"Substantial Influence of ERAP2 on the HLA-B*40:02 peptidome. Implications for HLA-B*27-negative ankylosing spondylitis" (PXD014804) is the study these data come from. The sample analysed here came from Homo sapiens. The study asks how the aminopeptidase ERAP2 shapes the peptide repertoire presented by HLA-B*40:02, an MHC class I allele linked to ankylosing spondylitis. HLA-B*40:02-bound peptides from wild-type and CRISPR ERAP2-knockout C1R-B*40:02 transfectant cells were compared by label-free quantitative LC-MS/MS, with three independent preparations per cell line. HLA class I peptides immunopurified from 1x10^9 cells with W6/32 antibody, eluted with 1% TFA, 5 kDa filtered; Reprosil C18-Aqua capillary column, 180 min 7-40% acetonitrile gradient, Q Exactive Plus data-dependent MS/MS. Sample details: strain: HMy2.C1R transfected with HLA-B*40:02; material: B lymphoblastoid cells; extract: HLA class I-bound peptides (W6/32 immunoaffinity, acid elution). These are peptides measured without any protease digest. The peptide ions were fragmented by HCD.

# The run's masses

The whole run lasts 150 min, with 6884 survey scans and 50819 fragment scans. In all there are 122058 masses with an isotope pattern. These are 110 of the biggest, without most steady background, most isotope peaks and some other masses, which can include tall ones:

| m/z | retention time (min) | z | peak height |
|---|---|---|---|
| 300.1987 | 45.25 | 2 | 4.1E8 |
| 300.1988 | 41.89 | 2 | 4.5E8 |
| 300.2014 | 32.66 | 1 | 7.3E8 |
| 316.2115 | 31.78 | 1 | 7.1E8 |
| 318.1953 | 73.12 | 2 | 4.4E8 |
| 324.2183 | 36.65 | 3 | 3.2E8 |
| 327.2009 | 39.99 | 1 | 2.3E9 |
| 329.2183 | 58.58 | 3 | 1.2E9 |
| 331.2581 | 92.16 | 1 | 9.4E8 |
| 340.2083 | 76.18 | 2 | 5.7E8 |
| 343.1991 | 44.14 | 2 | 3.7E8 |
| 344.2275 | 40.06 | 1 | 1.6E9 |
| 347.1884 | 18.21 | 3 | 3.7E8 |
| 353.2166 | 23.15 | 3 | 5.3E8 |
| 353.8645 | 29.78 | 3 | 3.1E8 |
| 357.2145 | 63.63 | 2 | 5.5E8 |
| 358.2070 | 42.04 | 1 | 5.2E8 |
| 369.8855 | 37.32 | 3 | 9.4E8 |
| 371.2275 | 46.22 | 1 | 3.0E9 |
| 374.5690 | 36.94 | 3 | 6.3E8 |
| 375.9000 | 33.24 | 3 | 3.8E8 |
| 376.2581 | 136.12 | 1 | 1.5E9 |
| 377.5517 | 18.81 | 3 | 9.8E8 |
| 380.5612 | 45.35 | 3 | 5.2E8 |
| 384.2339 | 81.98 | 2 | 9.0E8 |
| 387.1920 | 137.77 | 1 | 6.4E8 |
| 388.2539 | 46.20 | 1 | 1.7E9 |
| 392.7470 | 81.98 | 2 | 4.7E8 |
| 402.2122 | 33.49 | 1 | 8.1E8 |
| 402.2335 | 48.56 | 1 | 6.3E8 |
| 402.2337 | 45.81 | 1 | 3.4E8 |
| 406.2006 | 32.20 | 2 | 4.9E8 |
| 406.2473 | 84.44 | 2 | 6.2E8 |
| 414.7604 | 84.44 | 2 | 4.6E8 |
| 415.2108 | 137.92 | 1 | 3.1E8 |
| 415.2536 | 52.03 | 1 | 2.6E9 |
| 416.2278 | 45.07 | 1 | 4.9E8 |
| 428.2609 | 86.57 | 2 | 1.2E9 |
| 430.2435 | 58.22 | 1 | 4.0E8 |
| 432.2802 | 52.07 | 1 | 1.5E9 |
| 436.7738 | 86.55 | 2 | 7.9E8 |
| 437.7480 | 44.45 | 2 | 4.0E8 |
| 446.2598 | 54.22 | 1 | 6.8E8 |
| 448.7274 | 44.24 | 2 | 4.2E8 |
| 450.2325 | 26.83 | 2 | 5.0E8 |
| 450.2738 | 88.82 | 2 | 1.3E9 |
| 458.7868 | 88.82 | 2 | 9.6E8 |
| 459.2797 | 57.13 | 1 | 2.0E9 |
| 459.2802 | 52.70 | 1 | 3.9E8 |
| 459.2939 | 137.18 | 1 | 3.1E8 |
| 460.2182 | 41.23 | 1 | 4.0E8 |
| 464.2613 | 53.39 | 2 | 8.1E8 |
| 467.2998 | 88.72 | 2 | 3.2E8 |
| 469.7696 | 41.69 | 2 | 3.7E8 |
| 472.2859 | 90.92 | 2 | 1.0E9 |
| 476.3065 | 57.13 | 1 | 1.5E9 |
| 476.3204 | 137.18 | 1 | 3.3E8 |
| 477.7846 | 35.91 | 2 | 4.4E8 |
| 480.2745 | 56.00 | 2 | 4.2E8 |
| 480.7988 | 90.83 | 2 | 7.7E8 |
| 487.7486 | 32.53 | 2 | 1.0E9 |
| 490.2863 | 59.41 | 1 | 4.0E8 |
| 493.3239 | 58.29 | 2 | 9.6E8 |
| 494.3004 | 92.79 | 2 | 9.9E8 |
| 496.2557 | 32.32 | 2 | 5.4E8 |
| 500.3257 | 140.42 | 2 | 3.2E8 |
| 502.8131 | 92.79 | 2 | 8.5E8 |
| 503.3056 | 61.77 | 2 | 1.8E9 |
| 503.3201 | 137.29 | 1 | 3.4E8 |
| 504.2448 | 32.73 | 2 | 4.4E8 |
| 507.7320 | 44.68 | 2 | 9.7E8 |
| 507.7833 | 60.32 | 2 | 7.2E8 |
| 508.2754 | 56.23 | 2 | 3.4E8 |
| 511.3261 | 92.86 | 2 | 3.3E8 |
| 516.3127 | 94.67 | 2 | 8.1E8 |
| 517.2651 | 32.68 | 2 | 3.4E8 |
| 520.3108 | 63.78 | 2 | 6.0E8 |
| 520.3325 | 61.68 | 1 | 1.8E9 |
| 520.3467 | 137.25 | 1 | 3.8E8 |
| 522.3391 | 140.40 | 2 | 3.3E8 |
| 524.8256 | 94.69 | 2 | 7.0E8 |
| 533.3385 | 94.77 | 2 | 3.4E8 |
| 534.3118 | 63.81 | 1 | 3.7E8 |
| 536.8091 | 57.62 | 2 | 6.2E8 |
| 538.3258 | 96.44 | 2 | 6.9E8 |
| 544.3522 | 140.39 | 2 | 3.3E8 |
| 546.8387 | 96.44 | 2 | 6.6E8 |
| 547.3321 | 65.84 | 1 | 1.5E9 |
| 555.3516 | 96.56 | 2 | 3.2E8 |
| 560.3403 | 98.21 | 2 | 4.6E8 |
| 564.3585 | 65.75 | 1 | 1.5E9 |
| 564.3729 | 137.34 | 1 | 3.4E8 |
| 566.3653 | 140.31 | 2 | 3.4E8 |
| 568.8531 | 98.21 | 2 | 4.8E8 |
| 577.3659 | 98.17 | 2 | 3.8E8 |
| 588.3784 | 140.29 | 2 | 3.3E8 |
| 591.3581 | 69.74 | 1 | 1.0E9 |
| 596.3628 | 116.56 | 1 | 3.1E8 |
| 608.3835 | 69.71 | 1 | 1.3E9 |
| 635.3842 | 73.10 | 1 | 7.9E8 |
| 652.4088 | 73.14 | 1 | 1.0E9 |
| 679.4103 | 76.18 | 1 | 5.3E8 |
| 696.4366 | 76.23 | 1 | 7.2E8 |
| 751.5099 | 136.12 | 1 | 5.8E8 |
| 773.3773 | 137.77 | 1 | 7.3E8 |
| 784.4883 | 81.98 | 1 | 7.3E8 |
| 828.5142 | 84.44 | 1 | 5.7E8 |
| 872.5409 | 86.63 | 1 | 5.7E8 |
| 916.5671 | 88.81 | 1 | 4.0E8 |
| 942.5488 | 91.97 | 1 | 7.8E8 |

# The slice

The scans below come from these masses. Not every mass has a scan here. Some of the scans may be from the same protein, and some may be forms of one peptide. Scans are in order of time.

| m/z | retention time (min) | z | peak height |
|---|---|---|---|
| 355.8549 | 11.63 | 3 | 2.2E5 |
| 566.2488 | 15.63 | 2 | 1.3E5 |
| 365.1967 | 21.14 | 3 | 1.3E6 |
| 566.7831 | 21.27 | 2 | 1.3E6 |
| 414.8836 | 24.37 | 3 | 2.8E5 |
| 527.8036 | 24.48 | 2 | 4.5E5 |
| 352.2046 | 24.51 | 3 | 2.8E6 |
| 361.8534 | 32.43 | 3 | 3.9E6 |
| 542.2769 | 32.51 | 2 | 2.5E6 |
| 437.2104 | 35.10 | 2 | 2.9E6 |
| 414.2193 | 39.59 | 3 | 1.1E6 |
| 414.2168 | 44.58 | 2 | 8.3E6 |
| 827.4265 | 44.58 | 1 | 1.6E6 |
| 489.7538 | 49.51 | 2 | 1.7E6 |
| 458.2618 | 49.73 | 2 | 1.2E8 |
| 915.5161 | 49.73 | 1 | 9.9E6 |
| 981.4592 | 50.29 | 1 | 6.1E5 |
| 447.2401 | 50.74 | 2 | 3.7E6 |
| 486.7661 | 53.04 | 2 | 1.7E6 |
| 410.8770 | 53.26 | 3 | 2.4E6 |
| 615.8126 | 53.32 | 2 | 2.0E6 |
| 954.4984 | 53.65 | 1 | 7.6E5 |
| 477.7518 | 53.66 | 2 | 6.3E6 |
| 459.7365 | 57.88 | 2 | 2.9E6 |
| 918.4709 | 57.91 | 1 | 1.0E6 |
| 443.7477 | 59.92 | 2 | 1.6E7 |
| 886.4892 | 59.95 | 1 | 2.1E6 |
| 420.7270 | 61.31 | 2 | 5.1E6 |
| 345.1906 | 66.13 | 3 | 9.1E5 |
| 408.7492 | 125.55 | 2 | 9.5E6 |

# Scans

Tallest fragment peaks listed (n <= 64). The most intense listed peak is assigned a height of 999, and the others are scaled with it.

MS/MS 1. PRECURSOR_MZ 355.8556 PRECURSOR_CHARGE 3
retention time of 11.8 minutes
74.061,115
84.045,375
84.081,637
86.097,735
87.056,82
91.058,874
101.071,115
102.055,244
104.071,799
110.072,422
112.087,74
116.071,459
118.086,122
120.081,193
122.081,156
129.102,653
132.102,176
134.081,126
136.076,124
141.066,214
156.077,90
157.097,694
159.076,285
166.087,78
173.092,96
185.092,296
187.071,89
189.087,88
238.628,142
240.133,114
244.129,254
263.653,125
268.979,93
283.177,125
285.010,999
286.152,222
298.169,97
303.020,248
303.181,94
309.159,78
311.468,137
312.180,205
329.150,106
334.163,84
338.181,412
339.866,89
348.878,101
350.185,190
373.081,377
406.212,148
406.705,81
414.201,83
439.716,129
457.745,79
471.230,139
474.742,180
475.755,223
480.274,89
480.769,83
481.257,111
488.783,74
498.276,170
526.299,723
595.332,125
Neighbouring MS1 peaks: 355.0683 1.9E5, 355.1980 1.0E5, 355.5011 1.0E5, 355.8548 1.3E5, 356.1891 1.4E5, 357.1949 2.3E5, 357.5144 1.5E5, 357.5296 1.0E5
Peptide call: REQGPSRHV [high, 90%]
Fragment ions: 118.086 [y1 +V], 498.276 [y4 +SRH], 595.332 [y5 +P], 298.169 [y5++], 286.152 [b2 +RE], 471.230 [b4 +QG], 406.212 [b7++ +PSR], 474.742 [b8++ +H], 481.257 [y4-NH3], 350.185 [precursor-NH3+++], 84.045 [imm E-H2O], 101.071 [imm Q], 102.055 [imm E], 110.072 [imm H], 112.087 [imm R-NH3]

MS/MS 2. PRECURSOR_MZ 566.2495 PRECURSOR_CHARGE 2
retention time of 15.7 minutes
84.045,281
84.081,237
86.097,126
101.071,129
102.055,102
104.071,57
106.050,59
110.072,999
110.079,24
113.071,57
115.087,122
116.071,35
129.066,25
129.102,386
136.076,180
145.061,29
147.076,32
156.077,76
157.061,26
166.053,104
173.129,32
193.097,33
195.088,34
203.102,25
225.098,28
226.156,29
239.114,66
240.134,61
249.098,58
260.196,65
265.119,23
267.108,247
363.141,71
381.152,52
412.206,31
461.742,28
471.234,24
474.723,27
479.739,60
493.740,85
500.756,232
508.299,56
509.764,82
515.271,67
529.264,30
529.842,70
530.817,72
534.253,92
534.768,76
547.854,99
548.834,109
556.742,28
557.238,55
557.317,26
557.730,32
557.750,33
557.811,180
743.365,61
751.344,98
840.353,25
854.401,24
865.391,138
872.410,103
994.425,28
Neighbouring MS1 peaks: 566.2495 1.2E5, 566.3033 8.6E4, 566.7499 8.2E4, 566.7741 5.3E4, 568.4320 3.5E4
Peptide call: HENPKM[+15.9949]QTM [low, 50%] or HENPKMQTM[+15.9949] [very low, 35%]
The site of the modification is ambiguous.
Fragment ions, assuming the first: 751.344 [y6], 865.391 [y7 +N], 994.425 [y8 +E], 267.108 [b2 +HE], 381.152 [b3 +N], 249.098 [b2-H2O], 363.141 [b3-H2O], 239.114 [a2], 557.238 [precursor-H2O++], 557.730 [precursor-NH3++], 84.045 [imm E-H2O], 84.081 [imm K-NH3], 101.071 [imm Q], 102.055 [imm E], 110.072 [imm H]

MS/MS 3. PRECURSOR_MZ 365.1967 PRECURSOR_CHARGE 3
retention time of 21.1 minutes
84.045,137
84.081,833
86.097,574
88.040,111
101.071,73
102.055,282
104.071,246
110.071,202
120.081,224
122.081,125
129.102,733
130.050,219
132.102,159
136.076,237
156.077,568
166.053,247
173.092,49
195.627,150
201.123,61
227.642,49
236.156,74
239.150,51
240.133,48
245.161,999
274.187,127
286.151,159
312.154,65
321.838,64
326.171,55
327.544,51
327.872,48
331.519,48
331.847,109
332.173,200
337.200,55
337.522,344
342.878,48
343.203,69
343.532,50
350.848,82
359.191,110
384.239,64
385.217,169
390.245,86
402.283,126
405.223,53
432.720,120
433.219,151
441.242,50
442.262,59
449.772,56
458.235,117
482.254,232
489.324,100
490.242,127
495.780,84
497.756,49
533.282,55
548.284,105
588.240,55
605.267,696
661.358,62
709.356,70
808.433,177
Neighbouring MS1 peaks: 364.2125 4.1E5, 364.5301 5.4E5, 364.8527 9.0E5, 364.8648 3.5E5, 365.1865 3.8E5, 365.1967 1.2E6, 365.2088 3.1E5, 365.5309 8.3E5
Peptide call: REFGDSKRV [very high, 99%]
Fragment ions: 274.187 [y2 +RV], 402.283 [y3 +K], 245.161 [y4++ +S], 661.358 [y6 +GD], 808.433 [y7 +F], 286.151 [b2 +RE], 433.219 [b3 +F], 490.242 [b4 +G], 605.267 [b5 +D], 236.156 [y4-H2O++], 588.240 [b5-NH3], 405.223 [a3], 359.191 [precursor-H2O+++], 84.045 [imm E-H2O], 84.081 [imm K-NH3], 88.040 [imm D], 102.055 [imm E], 120.081 [imm F]

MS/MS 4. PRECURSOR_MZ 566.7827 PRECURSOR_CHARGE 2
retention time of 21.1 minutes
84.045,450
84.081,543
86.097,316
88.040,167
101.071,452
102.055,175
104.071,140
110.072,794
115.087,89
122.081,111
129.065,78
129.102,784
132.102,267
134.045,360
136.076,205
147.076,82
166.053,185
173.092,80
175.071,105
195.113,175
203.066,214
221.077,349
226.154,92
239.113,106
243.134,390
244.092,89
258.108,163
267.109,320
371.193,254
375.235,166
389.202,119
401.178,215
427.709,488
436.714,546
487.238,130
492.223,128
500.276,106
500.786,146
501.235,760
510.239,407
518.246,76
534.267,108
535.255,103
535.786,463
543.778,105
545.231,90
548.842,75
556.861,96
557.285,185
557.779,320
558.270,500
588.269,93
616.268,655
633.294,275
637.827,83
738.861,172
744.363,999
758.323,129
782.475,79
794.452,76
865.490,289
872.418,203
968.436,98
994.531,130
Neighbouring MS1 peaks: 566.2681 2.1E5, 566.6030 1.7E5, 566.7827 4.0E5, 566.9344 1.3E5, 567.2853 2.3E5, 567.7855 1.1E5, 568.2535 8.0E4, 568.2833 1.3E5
Peptide call: REDGSAKQEL [very high, 99%]
Fragment ions: 132.102 [y1 +L], 389.202 [y3 +QE], 401.178 [b3 +RED], 545.231 [b5 +GS], 616.268 [b6 +A], 744.363 [b7 +K], 872.418 [b8 +Q], 436.714 [b8++], 501.235 [b9++ +E], 243.134 [y2-H2O], 371.193 [y3-H2O], 500.276 [y4-NH3], 427.709 [b8-H2O++], 588.269 [a6], 557.779 [precursor-H2O++], 558.270 [precursor-NH3++], 84.045 [imm E-H2O], 84.081 [imm K-NH3], 86.097 [imm L/I], 88.040 [imm D], 101.071 [imm Q], 102.055 [imm E]

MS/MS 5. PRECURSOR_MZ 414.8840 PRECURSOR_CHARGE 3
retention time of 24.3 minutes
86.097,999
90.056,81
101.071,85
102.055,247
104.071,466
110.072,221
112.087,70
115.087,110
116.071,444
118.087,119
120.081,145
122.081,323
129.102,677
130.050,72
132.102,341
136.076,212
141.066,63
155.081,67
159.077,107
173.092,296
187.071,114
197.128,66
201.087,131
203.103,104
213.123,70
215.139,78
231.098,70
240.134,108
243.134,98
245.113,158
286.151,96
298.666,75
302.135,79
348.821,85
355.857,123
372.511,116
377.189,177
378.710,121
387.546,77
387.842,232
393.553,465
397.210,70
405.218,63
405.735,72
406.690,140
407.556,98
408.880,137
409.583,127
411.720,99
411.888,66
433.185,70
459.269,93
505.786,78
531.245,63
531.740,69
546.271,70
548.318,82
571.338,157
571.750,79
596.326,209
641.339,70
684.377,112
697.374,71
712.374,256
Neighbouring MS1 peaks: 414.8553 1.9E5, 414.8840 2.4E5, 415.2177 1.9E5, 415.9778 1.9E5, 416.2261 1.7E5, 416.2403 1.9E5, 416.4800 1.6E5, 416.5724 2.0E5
Peptide call: REM[+15.9949]LTHRNGL [very high, 99%]
Fragment ions: 132.102 [y1 +L], 459.269 [y4 +RNG], 596.326 [y5 +H], 298.666 [y5++], 697.374 [y6 +T], 405.735 [y7++ +L], 286.151 [b2 +RE], 433.185 [b3 +M[+15.9949]], 546.271 [b4 +L], 393.553 [precursor-CH4SO+++], 408.880 [precursor-H2O+++], 86.097 [imm L/I], 102.055 [imm E], 110.072 [imm H], 112.087 [imm R-NH3]

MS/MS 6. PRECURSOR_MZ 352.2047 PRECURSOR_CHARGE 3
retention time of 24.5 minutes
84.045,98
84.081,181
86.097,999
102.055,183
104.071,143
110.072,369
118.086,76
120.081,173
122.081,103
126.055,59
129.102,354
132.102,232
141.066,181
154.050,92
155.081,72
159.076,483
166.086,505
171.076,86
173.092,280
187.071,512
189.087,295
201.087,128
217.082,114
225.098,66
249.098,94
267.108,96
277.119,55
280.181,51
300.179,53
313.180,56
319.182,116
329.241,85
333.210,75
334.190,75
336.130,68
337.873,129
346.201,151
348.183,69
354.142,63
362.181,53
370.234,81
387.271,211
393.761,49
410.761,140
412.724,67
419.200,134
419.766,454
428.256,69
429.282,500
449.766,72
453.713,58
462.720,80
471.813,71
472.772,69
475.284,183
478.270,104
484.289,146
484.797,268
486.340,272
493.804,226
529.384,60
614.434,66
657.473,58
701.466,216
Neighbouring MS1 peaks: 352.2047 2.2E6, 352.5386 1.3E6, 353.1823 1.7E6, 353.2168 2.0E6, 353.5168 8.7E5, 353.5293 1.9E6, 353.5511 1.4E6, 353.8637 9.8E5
Peptide call: SEHSKVRLV [very high, 99%]
Fragment ions: 118.086 [y1 +V], 387.271 [y3 +RL], 486.340 [y4 +V], 614.434 [y5 +K], 701.466 [y6 +S], 419.766 [y7++ +H], 280.181 [y7+++], 484.289 [y8++ +E], 217.082 [b2 +SE], 354.142 [b3 +H], 412.724 [b7++], 410.761 [y7-H2O++], 475.284 [y8-H2O++], 336.130 [b3-H2O], 189.087 [a2], 346.201 [precursor-H2O+++], 84.045 [imm E-H2O], 84.081 [imm K-NH3], 86.097 [imm L/I], 102.055 [imm E], 110.072 [imm H]

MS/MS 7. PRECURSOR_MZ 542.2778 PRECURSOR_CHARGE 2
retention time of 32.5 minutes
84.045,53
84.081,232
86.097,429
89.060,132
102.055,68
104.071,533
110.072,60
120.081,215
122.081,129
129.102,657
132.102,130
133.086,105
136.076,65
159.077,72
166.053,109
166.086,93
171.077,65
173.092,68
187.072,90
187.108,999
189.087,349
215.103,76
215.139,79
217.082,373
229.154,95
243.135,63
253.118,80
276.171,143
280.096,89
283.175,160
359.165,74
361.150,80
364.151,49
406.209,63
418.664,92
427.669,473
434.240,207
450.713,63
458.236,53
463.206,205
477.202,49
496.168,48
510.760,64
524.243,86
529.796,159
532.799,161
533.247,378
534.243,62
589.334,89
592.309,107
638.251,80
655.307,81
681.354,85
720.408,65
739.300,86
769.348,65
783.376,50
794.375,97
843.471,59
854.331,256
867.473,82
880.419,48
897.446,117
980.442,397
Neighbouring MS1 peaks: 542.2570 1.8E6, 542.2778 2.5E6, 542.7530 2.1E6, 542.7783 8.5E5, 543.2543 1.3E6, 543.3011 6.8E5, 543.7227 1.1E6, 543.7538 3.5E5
Peptide call: SEFKYNKPA [very high, 99%]
Fragment ions: 187.108 [y2 +PA], 592.309 [y5 +YNK], 720.408 [y6 +K], 867.473 [y7 +F], 434.240 [y7++], 217.082 [b2 +SE], 364.151 [b3 +F], 655.307 [b5 +KY], 769.348 [b6 +N], 897.446 [b7 +K], 880.419 [b7-NH3], 189.087 [a2], 406.209 [int KYN], 84.045 [imm E-H2O], 84.081 [imm K-NH3], 102.055 [imm E], 120.081 [imm F], 136.076 [imm Y]

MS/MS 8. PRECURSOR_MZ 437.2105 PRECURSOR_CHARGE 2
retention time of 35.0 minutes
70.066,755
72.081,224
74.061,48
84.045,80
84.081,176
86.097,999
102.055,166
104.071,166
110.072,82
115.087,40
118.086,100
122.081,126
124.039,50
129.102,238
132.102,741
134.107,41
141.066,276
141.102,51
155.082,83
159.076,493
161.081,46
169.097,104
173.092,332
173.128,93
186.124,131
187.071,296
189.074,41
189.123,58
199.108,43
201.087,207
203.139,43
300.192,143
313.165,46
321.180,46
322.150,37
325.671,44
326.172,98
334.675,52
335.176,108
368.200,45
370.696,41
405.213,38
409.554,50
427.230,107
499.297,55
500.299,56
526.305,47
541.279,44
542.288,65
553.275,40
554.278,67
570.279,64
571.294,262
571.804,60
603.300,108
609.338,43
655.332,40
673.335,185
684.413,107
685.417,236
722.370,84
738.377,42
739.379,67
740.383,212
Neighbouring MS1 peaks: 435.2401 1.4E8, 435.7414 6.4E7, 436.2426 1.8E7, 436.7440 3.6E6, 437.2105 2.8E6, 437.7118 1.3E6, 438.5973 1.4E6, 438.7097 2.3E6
Peptide call: AEM[+15.9949]VHTGL [very high, 99%]
Fragment ions: 132.102 [y1 +L], 189.123 [y2 +G], 427.230 [y4 +HT], 673.335 [y6 +M[+15.9949]V], 201.087 [b2 +AE], 609.338 [y6-CH4SO], 738.377 [y7-CH4SO], 173.092 [a2], 405.213 [precursor-CH4SO++], 72.081 [imm V], 74.061 [imm T], 84.045 [imm E-H2O], 86.097 [imm L/I], 102.055 [imm E], 110.072 [imm H]

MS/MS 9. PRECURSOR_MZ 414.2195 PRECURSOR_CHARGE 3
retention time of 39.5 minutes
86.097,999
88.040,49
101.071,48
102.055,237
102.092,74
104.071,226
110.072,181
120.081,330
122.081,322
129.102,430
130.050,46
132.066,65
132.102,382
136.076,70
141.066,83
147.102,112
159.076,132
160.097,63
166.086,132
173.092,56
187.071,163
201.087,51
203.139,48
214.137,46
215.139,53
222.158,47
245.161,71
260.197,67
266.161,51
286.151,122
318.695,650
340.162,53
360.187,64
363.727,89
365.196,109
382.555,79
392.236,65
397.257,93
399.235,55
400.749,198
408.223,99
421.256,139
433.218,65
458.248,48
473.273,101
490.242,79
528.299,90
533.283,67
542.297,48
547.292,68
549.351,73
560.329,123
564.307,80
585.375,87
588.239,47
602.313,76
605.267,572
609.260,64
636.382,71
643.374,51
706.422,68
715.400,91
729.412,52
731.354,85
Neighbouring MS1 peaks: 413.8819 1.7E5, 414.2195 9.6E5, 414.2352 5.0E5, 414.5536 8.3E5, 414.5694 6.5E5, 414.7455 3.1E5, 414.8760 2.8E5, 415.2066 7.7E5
Compared with scan 3, this peptide measures about 147.07 Da heavier. The peaks in common include scan 3's b2, b3, b4 and b5. Shifted by that mass, divided by the ion's charge: that scan's y2 to 421.256 (y3 here), y3 to 549.351 (y4 here), y4++ to 318.695 (y5++ here).
Peptide call: REFGDSKRVF [very high, 99%]
Fragment ions: 166.086 [y1 +F], 421.256 [y3 +RV], 549.351 [y4 +K], 636.382 [y5 +S], 318.695 [y5++], 286.151 [b2 +RE], 433.218 [b3 +F], 490.242 [b4 +G], 605.267 [b5 +D], 588.239 [b5-NH3], 88.040 [imm D], 102.055 [imm E], 120.081 [imm F]

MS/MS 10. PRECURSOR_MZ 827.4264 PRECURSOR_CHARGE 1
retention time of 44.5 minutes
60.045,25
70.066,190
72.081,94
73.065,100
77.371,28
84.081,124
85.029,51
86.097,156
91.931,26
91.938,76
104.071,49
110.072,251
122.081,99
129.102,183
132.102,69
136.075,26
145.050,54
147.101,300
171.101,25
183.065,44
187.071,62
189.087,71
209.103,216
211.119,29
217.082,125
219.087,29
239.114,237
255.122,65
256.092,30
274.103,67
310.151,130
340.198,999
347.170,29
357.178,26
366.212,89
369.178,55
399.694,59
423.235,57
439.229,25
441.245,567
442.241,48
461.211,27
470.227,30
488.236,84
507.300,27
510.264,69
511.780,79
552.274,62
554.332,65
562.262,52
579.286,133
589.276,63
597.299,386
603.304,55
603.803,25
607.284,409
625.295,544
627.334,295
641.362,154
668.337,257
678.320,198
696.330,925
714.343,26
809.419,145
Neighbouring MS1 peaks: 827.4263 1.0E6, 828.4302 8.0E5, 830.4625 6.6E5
Peptide call: GESITHAL [very high, 99%]
Fragment ions: 132.102 [y1 +L], 340.198 [y3 +HA], 441.245 [y4 +T], 554.332 [y5 +I], 641.362 [y6 +S], 187.071 [b2 +GE], 274.103 [b3 +S], 488.236 [b5 +IT], 625.295 [b6 +H], 696.330 [b7 +A], 423.235 [y4-H2O], 369.178 [b4-H2O], 470.227 [b5-H2O], 607.284 [b6-H2O], 678.320 [b7-H2O], 597.299 [a6], 668.337 [a7], 809.419 [precursor-H2O], 189.087 [int ES-CO], 209.103 [int HA], 211.119 [int TH-CO], 217.082 [int ES], 239.114 [int TH], 310.151 [int THA], 439.229 [int SITH], 60.045 [imm S], 86.097 [imm L/I], 110.072 [imm H]

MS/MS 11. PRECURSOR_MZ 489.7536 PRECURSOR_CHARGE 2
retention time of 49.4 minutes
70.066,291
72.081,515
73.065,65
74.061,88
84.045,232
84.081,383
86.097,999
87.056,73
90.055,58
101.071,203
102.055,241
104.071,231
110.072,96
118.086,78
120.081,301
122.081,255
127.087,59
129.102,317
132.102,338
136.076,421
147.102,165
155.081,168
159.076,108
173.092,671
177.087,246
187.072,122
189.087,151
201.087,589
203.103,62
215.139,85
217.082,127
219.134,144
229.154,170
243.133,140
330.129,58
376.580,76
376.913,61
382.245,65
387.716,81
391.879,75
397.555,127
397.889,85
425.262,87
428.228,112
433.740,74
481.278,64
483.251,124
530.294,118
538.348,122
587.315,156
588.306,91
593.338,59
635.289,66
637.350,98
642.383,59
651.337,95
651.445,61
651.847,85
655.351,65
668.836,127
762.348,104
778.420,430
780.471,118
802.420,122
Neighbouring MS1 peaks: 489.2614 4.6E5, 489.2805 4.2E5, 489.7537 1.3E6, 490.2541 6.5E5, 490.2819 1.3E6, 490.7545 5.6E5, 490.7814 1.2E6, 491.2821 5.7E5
Peptide call: AEGQRLFSA [very high, 99%]
Fragment ions: 90.055 [y1 +A], 177.087 [y2 +S], 593.338 [y5 +RLF], 778.420 [y7 +GQ], 201.087 [b2 +AE], 655.351 [b6], 802.420 [b7 +F], 159.076 [y2-H2O], 173.092 [a2], 84.045 [imm E-H2O], 86.097 [imm L/I], 101.071 [imm Q], 102.055 [imm E], 120.081 [imm F]

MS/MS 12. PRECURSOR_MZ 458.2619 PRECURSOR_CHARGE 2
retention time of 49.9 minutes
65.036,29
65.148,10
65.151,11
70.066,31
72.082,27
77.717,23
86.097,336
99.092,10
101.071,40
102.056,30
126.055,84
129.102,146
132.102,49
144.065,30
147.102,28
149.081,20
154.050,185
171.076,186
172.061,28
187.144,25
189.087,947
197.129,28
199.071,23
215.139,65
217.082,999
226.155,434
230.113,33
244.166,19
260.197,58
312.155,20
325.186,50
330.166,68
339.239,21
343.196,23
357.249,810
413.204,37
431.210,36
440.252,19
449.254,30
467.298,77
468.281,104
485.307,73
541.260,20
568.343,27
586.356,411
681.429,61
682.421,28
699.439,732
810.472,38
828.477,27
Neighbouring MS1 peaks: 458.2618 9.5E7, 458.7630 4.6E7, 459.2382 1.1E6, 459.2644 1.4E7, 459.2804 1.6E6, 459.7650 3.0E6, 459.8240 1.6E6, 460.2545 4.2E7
Peptide call: SELTQPKL [very high, 99%]
Fragment ions: 132.102 [y1 +L], 260.197 [y2 +K], 357.249 [y3 +P], 485.307 [y4 +Q], 586.356 [y5 +T], 699.439 [y6 +L], 828.477 [y7 +E], 217.082 [b2 +SE], 330.166 [b3 +L], 431.210 [b4 +T], 339.239 [y3-H2O], 467.298 [y4-H2O], 468.281 [y4-NH3], 568.343 [y5-H2O], 681.429 [y6-H2O], 810.472 [y7-H2O], 199.071 [b2-H2O], 312.155 [b3-H2O], 413.204 [b4-H2O], 541.260 [b5-H2O], 189.087 [a2], 449.254 [precursor-H2O++], 187.144 [int LT-CO], 197.129 [int LT-H2O], 215.139 [int LT], 226.155 [int PK], 230.113 [int TQ], 325.186 [int LTQ-H2O], 343.196 [int LTQ], 440.252 [int LTQP], 70.066 [imm P], 86.097 [imm L/I], 101.071 [imm Q], 102.056 [imm E]

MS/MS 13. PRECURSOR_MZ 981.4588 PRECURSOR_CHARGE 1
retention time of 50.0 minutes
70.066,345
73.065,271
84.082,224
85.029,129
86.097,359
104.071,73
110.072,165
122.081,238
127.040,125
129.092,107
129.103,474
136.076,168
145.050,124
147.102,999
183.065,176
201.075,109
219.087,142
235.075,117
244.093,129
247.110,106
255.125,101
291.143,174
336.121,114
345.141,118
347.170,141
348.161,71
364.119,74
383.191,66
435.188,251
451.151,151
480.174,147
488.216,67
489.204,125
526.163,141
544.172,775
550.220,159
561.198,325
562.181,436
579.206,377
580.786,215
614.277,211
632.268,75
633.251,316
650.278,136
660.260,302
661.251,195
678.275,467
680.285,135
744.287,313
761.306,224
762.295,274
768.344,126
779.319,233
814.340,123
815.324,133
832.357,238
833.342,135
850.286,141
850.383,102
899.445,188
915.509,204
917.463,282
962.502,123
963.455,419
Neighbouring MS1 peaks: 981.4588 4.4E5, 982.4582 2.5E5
Peptide call: QDTSM[+15.9949]VTAL [very high, 99%]
Fragment ions: 244.093 [b2 +QD], 345.141 [b3 +T], 579.206 [b5 +SM[+15.9949]], 678.275 [b6 +V], 779.319 [b7 +T], 561.198 [b5-H2O], 562.181 [b5-NH3], 614.277 [b6-CH4SO], 660.260 [b6-H2O], 661.251 [b6-NH3], 761.306 [b7-H2O], 762.295 [b7-NH3], 832.357 [b8-H2O], 650.278 [a6], 336.121 [int TSM[+15.9949]], 348.161 [int M[+15.9949]VT], 435.188 [int TSM[+15.9949]V], 451.151 [int DTSM[+15.9949]], 86.097 [imm L/I]

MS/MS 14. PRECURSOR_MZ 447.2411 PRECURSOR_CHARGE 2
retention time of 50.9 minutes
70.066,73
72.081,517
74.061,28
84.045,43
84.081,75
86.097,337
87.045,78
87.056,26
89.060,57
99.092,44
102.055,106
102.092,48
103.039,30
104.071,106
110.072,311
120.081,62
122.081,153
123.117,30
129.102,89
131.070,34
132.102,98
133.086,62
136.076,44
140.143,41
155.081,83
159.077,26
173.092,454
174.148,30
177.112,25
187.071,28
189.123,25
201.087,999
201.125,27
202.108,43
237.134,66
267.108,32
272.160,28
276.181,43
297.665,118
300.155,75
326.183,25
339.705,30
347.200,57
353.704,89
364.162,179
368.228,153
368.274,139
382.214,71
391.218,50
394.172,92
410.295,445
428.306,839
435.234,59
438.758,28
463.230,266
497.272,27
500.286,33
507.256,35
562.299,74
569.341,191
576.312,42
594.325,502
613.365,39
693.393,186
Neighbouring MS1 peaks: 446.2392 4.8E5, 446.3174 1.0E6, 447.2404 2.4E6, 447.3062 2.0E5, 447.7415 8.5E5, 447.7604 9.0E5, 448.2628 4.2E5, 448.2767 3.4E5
Peptide call: AEVPEHVL [very high, 99%]
Fragment ions: 132.102 [y1 +L], 368.228 [y3 +HV], 497.272 [y4 +E], 594.325 [y5 +P], 297.665 [y5++], 693.393 [y6 +V], 347.200 [y6++], 201.087 [b2 +AE], 300.155 [b3 +V], 576.312 [y5-H2O], 173.092 [a2], 272.160 [a3], 237.134 [int HV], 267.108 [int EH], 364.162 [int PEH], 463.230 [int VPEH], 70.066 [imm P], 72.081 [imm V], 84.045 [imm E-H2O], 86.097 [imm L/I], 102.055 [imm E], 110.072 [imm H]

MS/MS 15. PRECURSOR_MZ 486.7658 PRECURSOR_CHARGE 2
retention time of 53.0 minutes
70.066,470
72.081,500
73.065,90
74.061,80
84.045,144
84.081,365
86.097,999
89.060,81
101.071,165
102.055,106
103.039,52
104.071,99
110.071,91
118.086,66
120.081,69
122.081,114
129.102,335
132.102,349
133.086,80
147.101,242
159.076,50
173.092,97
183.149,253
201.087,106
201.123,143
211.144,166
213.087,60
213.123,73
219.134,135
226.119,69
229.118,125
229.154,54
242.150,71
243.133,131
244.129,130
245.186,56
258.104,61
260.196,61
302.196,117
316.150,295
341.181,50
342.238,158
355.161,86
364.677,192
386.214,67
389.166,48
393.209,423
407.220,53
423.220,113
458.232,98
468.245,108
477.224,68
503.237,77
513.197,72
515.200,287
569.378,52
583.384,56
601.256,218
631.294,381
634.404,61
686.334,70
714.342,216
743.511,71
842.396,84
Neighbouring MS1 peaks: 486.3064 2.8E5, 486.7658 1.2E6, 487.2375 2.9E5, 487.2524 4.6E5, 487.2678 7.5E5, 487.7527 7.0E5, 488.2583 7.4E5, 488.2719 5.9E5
Peptide call: HDHLQPLL [high, 90%]
Fragment ions: 132.102 [y1 +L], 245.186 [y2 +L], 342.238 [y3 +P], 583.384 [y5 +LQ], 503.237 [b4], 631.294 [b5 +Q], 316.150 [b5++], 364.677 [b6++ +P], 70.066 [imm P], 84.045 [imm Q-NH3], 86.097 [imm L/I], 101.071 [imm Q], 110.071 [imm H]

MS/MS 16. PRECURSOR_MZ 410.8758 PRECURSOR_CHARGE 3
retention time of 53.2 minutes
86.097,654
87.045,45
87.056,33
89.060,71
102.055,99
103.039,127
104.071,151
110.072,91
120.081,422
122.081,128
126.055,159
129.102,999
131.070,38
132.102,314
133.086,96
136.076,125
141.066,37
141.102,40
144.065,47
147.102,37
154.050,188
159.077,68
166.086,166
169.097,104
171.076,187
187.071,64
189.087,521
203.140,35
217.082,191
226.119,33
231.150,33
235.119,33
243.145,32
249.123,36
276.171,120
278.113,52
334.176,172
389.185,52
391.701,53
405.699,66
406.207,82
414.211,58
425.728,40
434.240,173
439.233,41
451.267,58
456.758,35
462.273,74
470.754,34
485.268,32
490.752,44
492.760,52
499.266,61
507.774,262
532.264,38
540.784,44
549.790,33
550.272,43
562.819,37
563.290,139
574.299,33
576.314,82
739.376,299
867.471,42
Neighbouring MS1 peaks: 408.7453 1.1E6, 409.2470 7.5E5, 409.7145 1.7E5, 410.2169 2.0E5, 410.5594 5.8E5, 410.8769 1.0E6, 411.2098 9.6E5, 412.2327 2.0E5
Compared with scan 7, the neutral mass is about 147.06 Da heavier. Recurring here: scan 7's b2. Moved by the same mass, divided by the ion's charge: scan 7's y2 to 334.176 (y3 here), y5 to 739.376 (y6 here), y6 to 867.471 (y7 here), y7++ to 507.774 (y8++ here).
Peptide call: SEFKYNKPAF [very high, 99%]
Fragment ions: 166.086 [y1 +F], 334.176 [y3 +PA], 462.273 [y4 +K], 576.314 [y5 +N], 739.376 [y6 +Y], 867.471 [y7 +K], 434.240 [y7++], 507.774 [y8++ +F], 217.082 [b2 +SE], 425.728 [y7-NH3++], 563.290 [y9-H2O++], 189.087 [a2], 406.207 [int KYN], 439.233 [int FKY], 87.056 [imm N], 102.055 [imm E], 120.081 [imm F], 136.076 [imm Y]

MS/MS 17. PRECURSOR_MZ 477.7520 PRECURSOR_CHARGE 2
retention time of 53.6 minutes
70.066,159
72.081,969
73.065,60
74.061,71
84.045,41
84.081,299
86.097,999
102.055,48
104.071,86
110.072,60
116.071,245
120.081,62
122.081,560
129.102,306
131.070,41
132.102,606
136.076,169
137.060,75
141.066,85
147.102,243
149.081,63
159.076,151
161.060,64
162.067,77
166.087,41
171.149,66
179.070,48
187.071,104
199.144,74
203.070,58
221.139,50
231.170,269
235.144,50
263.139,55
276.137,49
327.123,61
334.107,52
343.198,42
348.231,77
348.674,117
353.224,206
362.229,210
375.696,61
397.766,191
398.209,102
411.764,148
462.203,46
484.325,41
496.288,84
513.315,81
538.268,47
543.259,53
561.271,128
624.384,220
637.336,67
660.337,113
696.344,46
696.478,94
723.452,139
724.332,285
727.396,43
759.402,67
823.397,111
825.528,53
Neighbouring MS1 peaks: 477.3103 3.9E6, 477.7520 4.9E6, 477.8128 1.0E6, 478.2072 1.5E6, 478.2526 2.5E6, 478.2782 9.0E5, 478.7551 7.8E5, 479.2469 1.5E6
Peptide call: GEM[+15.9949]KVYVI [very high, 99%]
Fragment ions: 132.102 [y1 +I], 231.170 [y2 +V], 187.071 [b2 +GE], 334.107 [b3 +M[+15.9949]], 462.203 [b4 +K], 561.271 [b5 +V], 724.332 [b6 +Y], 823.397 [b7 +V], 543.259 [b5-H2O], 660.337 [b6-CH4SO], 759.402 [b7-CH4SO], 159.076 [a2], 235.144 [int VY-CO], 263.139 [int VY], 276.137 [int M[+15.9949]K], 538.268 [int M[+15.9949]KVY], 72.081 [imm V], 84.045 [imm E-H2O], 84.081 [imm K-NH3], 86.097 [imm L/I], 102.055 [imm E], 136.076 [imm Y]

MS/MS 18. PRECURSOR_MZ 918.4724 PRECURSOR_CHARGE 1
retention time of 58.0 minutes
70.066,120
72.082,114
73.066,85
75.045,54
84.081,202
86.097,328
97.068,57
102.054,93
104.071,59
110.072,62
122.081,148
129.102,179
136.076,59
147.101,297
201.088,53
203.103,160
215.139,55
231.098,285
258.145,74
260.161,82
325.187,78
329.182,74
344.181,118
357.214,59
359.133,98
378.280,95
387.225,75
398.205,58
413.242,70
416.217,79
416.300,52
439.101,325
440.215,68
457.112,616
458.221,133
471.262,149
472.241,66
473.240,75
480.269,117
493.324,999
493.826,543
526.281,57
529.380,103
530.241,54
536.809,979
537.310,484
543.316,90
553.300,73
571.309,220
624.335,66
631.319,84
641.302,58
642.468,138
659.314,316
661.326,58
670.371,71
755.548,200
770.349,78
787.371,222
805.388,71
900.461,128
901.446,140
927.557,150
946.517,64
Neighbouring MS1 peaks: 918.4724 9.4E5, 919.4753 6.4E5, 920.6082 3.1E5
Peptide call: KEASGWQL [very high, 99%]
Fragment ions: 260.161 [y2 +QL], 661.326 [y6], 258.145 [b2 +KE], 329.182 [b3 +A], 416.217 [b4 +S], 473.240 [b5 +G], 659.314 [b6 +W], 787.371 [b7 +Q], 398.205 [b4-H2O], 641.302 [b6-H2O], 770.349 [b7-NH3], 631.319 [a6], 900.461 [precursor-H2O], 901.446 [precursor-NH3], 84.081 [imm K-NH3], 86.097 [imm L/I], 102.054 [imm E]

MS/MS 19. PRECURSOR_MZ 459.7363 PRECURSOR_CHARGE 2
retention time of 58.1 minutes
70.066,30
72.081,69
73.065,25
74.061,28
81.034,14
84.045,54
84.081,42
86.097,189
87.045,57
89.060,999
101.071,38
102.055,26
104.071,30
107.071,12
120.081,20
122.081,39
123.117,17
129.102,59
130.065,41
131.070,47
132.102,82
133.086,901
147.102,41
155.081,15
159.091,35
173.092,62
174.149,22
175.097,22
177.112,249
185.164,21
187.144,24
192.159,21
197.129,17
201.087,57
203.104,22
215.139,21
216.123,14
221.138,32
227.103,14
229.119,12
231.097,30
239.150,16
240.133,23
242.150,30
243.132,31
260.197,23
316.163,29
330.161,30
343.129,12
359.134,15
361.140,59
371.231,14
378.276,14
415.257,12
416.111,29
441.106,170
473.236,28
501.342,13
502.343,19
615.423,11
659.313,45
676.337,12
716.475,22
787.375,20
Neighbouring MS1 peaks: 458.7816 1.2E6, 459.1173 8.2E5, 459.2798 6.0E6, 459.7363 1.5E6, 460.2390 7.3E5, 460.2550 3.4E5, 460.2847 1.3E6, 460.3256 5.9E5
Same neutral mass as scan 18, at another charge and at about the same time. Recurring here: that scan's b5, b6 and b7.
Peptide call: KEASGWQL [high, 90%]
Fragment ions: 132.102 [y1 +L], 473.236 [b5], 659.313 [b6 +W], 330.161 [b6++], 787.375 [b7 +Q], 242.150 [y2-H2O], 243.132 [y2-NH3], 240.133 [b2-H2O], 84.045 [imm E-H2O], 84.081 [imm K-NH3], 86.097 [imm L/I], 101.071 [imm Q], 102.055 [imm E], 159.091 [imm W]

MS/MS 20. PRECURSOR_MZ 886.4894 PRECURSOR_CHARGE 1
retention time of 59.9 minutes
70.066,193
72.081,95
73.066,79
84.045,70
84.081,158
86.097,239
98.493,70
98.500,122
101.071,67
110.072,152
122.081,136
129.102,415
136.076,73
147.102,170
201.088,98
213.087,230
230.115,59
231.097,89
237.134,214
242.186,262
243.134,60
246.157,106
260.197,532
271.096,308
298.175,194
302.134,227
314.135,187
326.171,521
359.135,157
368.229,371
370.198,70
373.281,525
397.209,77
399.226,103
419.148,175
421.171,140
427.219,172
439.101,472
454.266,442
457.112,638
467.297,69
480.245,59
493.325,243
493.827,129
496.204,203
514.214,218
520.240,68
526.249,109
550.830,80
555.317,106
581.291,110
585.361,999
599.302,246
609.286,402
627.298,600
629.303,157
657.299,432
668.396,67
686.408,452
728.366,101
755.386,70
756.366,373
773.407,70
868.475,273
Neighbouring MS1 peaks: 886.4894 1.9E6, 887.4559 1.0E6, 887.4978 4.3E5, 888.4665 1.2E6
Peptide call: AETPDIKL [very high, 99%]
Fragment ions: 260.197 [y2 +KL], 373.281 [y3 +I], 585.361 [y5 +PD], 686.408 [y6 +T], 201.088 [b2 +AE], 302.134 [b3 +T], 514.214 [b5 +PD], 627.298 [b6 +I], 755.386 [b7 +K], 242.186 [y2-H2O], 668.396 [y6-H2O], 496.204 [b5-H2O], 609.286 [b6-H2O], 599.302 [a6], 868.475 [precursor-H2O], 314.135 [int TPD], 326.171 [int PDI], 427.219 [int TPDI], 454.266 [int PDIK], 70.066 [imm P], 84.045 [imm E-H2O], 84.081 [imm K-NH3], 86.097 [imm L/I]
Another precursor seems to contribute: GEYAVHVL (1+), giving 368.229 [y3], 421.171 [b4], 467.297 [y4], 520.240 [b5], 657.299 [b6], 756.366 [b7]

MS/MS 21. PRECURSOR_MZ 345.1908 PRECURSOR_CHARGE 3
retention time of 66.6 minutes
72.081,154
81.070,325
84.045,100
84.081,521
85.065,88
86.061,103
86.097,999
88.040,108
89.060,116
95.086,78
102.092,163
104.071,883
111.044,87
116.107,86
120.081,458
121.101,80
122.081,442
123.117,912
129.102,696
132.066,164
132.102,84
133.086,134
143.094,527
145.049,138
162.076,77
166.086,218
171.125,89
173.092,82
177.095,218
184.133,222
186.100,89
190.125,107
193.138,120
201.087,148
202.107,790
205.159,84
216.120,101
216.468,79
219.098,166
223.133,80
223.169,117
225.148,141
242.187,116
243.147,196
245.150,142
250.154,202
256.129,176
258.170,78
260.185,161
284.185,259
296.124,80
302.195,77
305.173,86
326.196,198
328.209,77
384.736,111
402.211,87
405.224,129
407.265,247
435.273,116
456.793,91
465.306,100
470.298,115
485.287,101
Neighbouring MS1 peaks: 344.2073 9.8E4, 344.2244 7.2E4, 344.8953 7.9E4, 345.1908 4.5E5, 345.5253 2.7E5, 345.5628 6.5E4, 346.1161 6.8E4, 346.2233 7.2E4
Peptide call: AETPDIKLF [moderate, 75%]
Fragment ions: 166.086 [y1 +F], 407.265 [y3 +KL], 201.087 [b2 +AE], 173.092 [a2], 84.045 [imm E-H2O], 84.081 [imm K-NH3], 86.097 [imm L/I], 88.040 [imm D], 120.081 [imm F]

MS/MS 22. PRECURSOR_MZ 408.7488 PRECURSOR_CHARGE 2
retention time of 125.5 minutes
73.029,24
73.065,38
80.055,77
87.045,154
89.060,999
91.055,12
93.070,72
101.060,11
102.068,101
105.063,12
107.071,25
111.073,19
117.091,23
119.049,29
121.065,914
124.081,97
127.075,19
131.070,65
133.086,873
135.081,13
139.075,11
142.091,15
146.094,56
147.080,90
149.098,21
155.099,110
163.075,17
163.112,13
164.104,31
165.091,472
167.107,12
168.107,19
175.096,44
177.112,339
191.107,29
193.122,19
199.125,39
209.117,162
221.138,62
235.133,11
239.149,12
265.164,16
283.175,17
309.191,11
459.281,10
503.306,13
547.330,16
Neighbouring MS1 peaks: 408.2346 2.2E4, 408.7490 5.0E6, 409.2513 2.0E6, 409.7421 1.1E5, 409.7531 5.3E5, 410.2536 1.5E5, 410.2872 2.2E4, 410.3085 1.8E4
Peptide call: no peptide assigned

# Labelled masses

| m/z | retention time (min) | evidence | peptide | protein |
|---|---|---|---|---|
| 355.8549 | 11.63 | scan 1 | REQGPSRHV | MED14 |
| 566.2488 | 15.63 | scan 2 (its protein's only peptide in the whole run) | HENPKM[+15.9949]QTM (site uncertain) | ZYG11A (rests on one peptide) |
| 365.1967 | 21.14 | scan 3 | REFGDSKRV | EIF4ENIF1 |
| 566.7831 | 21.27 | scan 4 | REDGSAKQEL | PRDM2 |
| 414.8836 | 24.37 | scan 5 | REM[+15.9949]LTHRNGL | HIF1A |
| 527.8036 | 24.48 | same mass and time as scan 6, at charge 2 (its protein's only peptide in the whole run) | SEHSKVRLV | RAD51C (rests on one peptide) |
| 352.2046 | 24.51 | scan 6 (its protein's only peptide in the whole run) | SEHSKVRLV | RAD51C (rests on one peptide) |
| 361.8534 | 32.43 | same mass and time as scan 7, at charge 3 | SEFKYNKPA | UBE2T |
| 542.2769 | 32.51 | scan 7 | SEFKYNKPA | UBE2T |
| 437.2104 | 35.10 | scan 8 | AEM[+15.9949]VHTGL | CAP1 |
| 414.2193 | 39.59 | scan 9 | REFGDSKRVF | EIF4ENIF1 |
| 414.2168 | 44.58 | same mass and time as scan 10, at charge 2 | GESITHAL | CAP1 |
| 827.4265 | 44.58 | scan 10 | GESITHAL | CAP1 |
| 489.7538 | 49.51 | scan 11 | AEGQRLFSA | UTP4 |
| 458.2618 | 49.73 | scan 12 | SELTQPKL | FAR1 |
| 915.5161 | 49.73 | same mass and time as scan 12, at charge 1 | SELTQPKL | FAR1 |
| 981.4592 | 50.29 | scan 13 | QDTSM[+15.9949]VTAL | NUP210 |
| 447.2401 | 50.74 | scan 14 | AEVPEHVL | PRDM2 |
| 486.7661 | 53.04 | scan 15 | HDHLQPLL | DENND11 |
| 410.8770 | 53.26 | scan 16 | SEFKYNKPAF | UBE2T |
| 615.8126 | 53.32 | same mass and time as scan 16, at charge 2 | SEFKYNKPAF | UBE2T |
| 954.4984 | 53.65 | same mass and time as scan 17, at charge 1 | GEM[+15.9949]KVYVI | NUP210 |
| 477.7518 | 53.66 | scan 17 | GEM[+15.9949]KVYVI | NUP210 |
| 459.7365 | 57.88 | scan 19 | KEASGWQL | SHKBP1 |
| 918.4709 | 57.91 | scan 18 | KEASGWQL | SHKBP1 |
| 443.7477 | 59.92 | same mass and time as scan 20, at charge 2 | AETPDIKL | RPS5 |
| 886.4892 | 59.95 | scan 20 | AETPDIKL | RPS5 |
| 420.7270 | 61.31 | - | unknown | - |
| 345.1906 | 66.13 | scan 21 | AETPDIKLF (uncertain) | RPS5, if the peptide is right |
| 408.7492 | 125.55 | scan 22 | unknown | - |

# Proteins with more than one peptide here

- Scans 3 and 9: 2 peptides of Eukaryotic translation initiation factor 4E transporter (EIF4ENIF1, Q9NRA8). These scans cover residues 196-205 of its 985 residues.
- Scans 4 and 14: 2 peptides of PR domain zinc finger protein 2 (PRDM2, Q13029). These scans cover residues 16-23 and 1666-1675 of its 1718 residues.
- Scans 7 and 16: 2 peptides of Ubiquitin-conjugating enzyme E2 T (UBE2T, Q9NPD8). These scans cover residues 130-139 of its 197 residues.
- Scans 8 and 10: 2 peptides of Adenylyl cyclase-associated protein 1 (CAP1, Q01518). These scans cover residues 73-80 and 264-271 of its 475 residues.
- Scans 13 and 17: 2 peptides of Nuclear pore membrane glycoprotein 210 (NUP210, Q8TEM1). These scans cover residues 305-313 and 526-533 of its 1887 residues.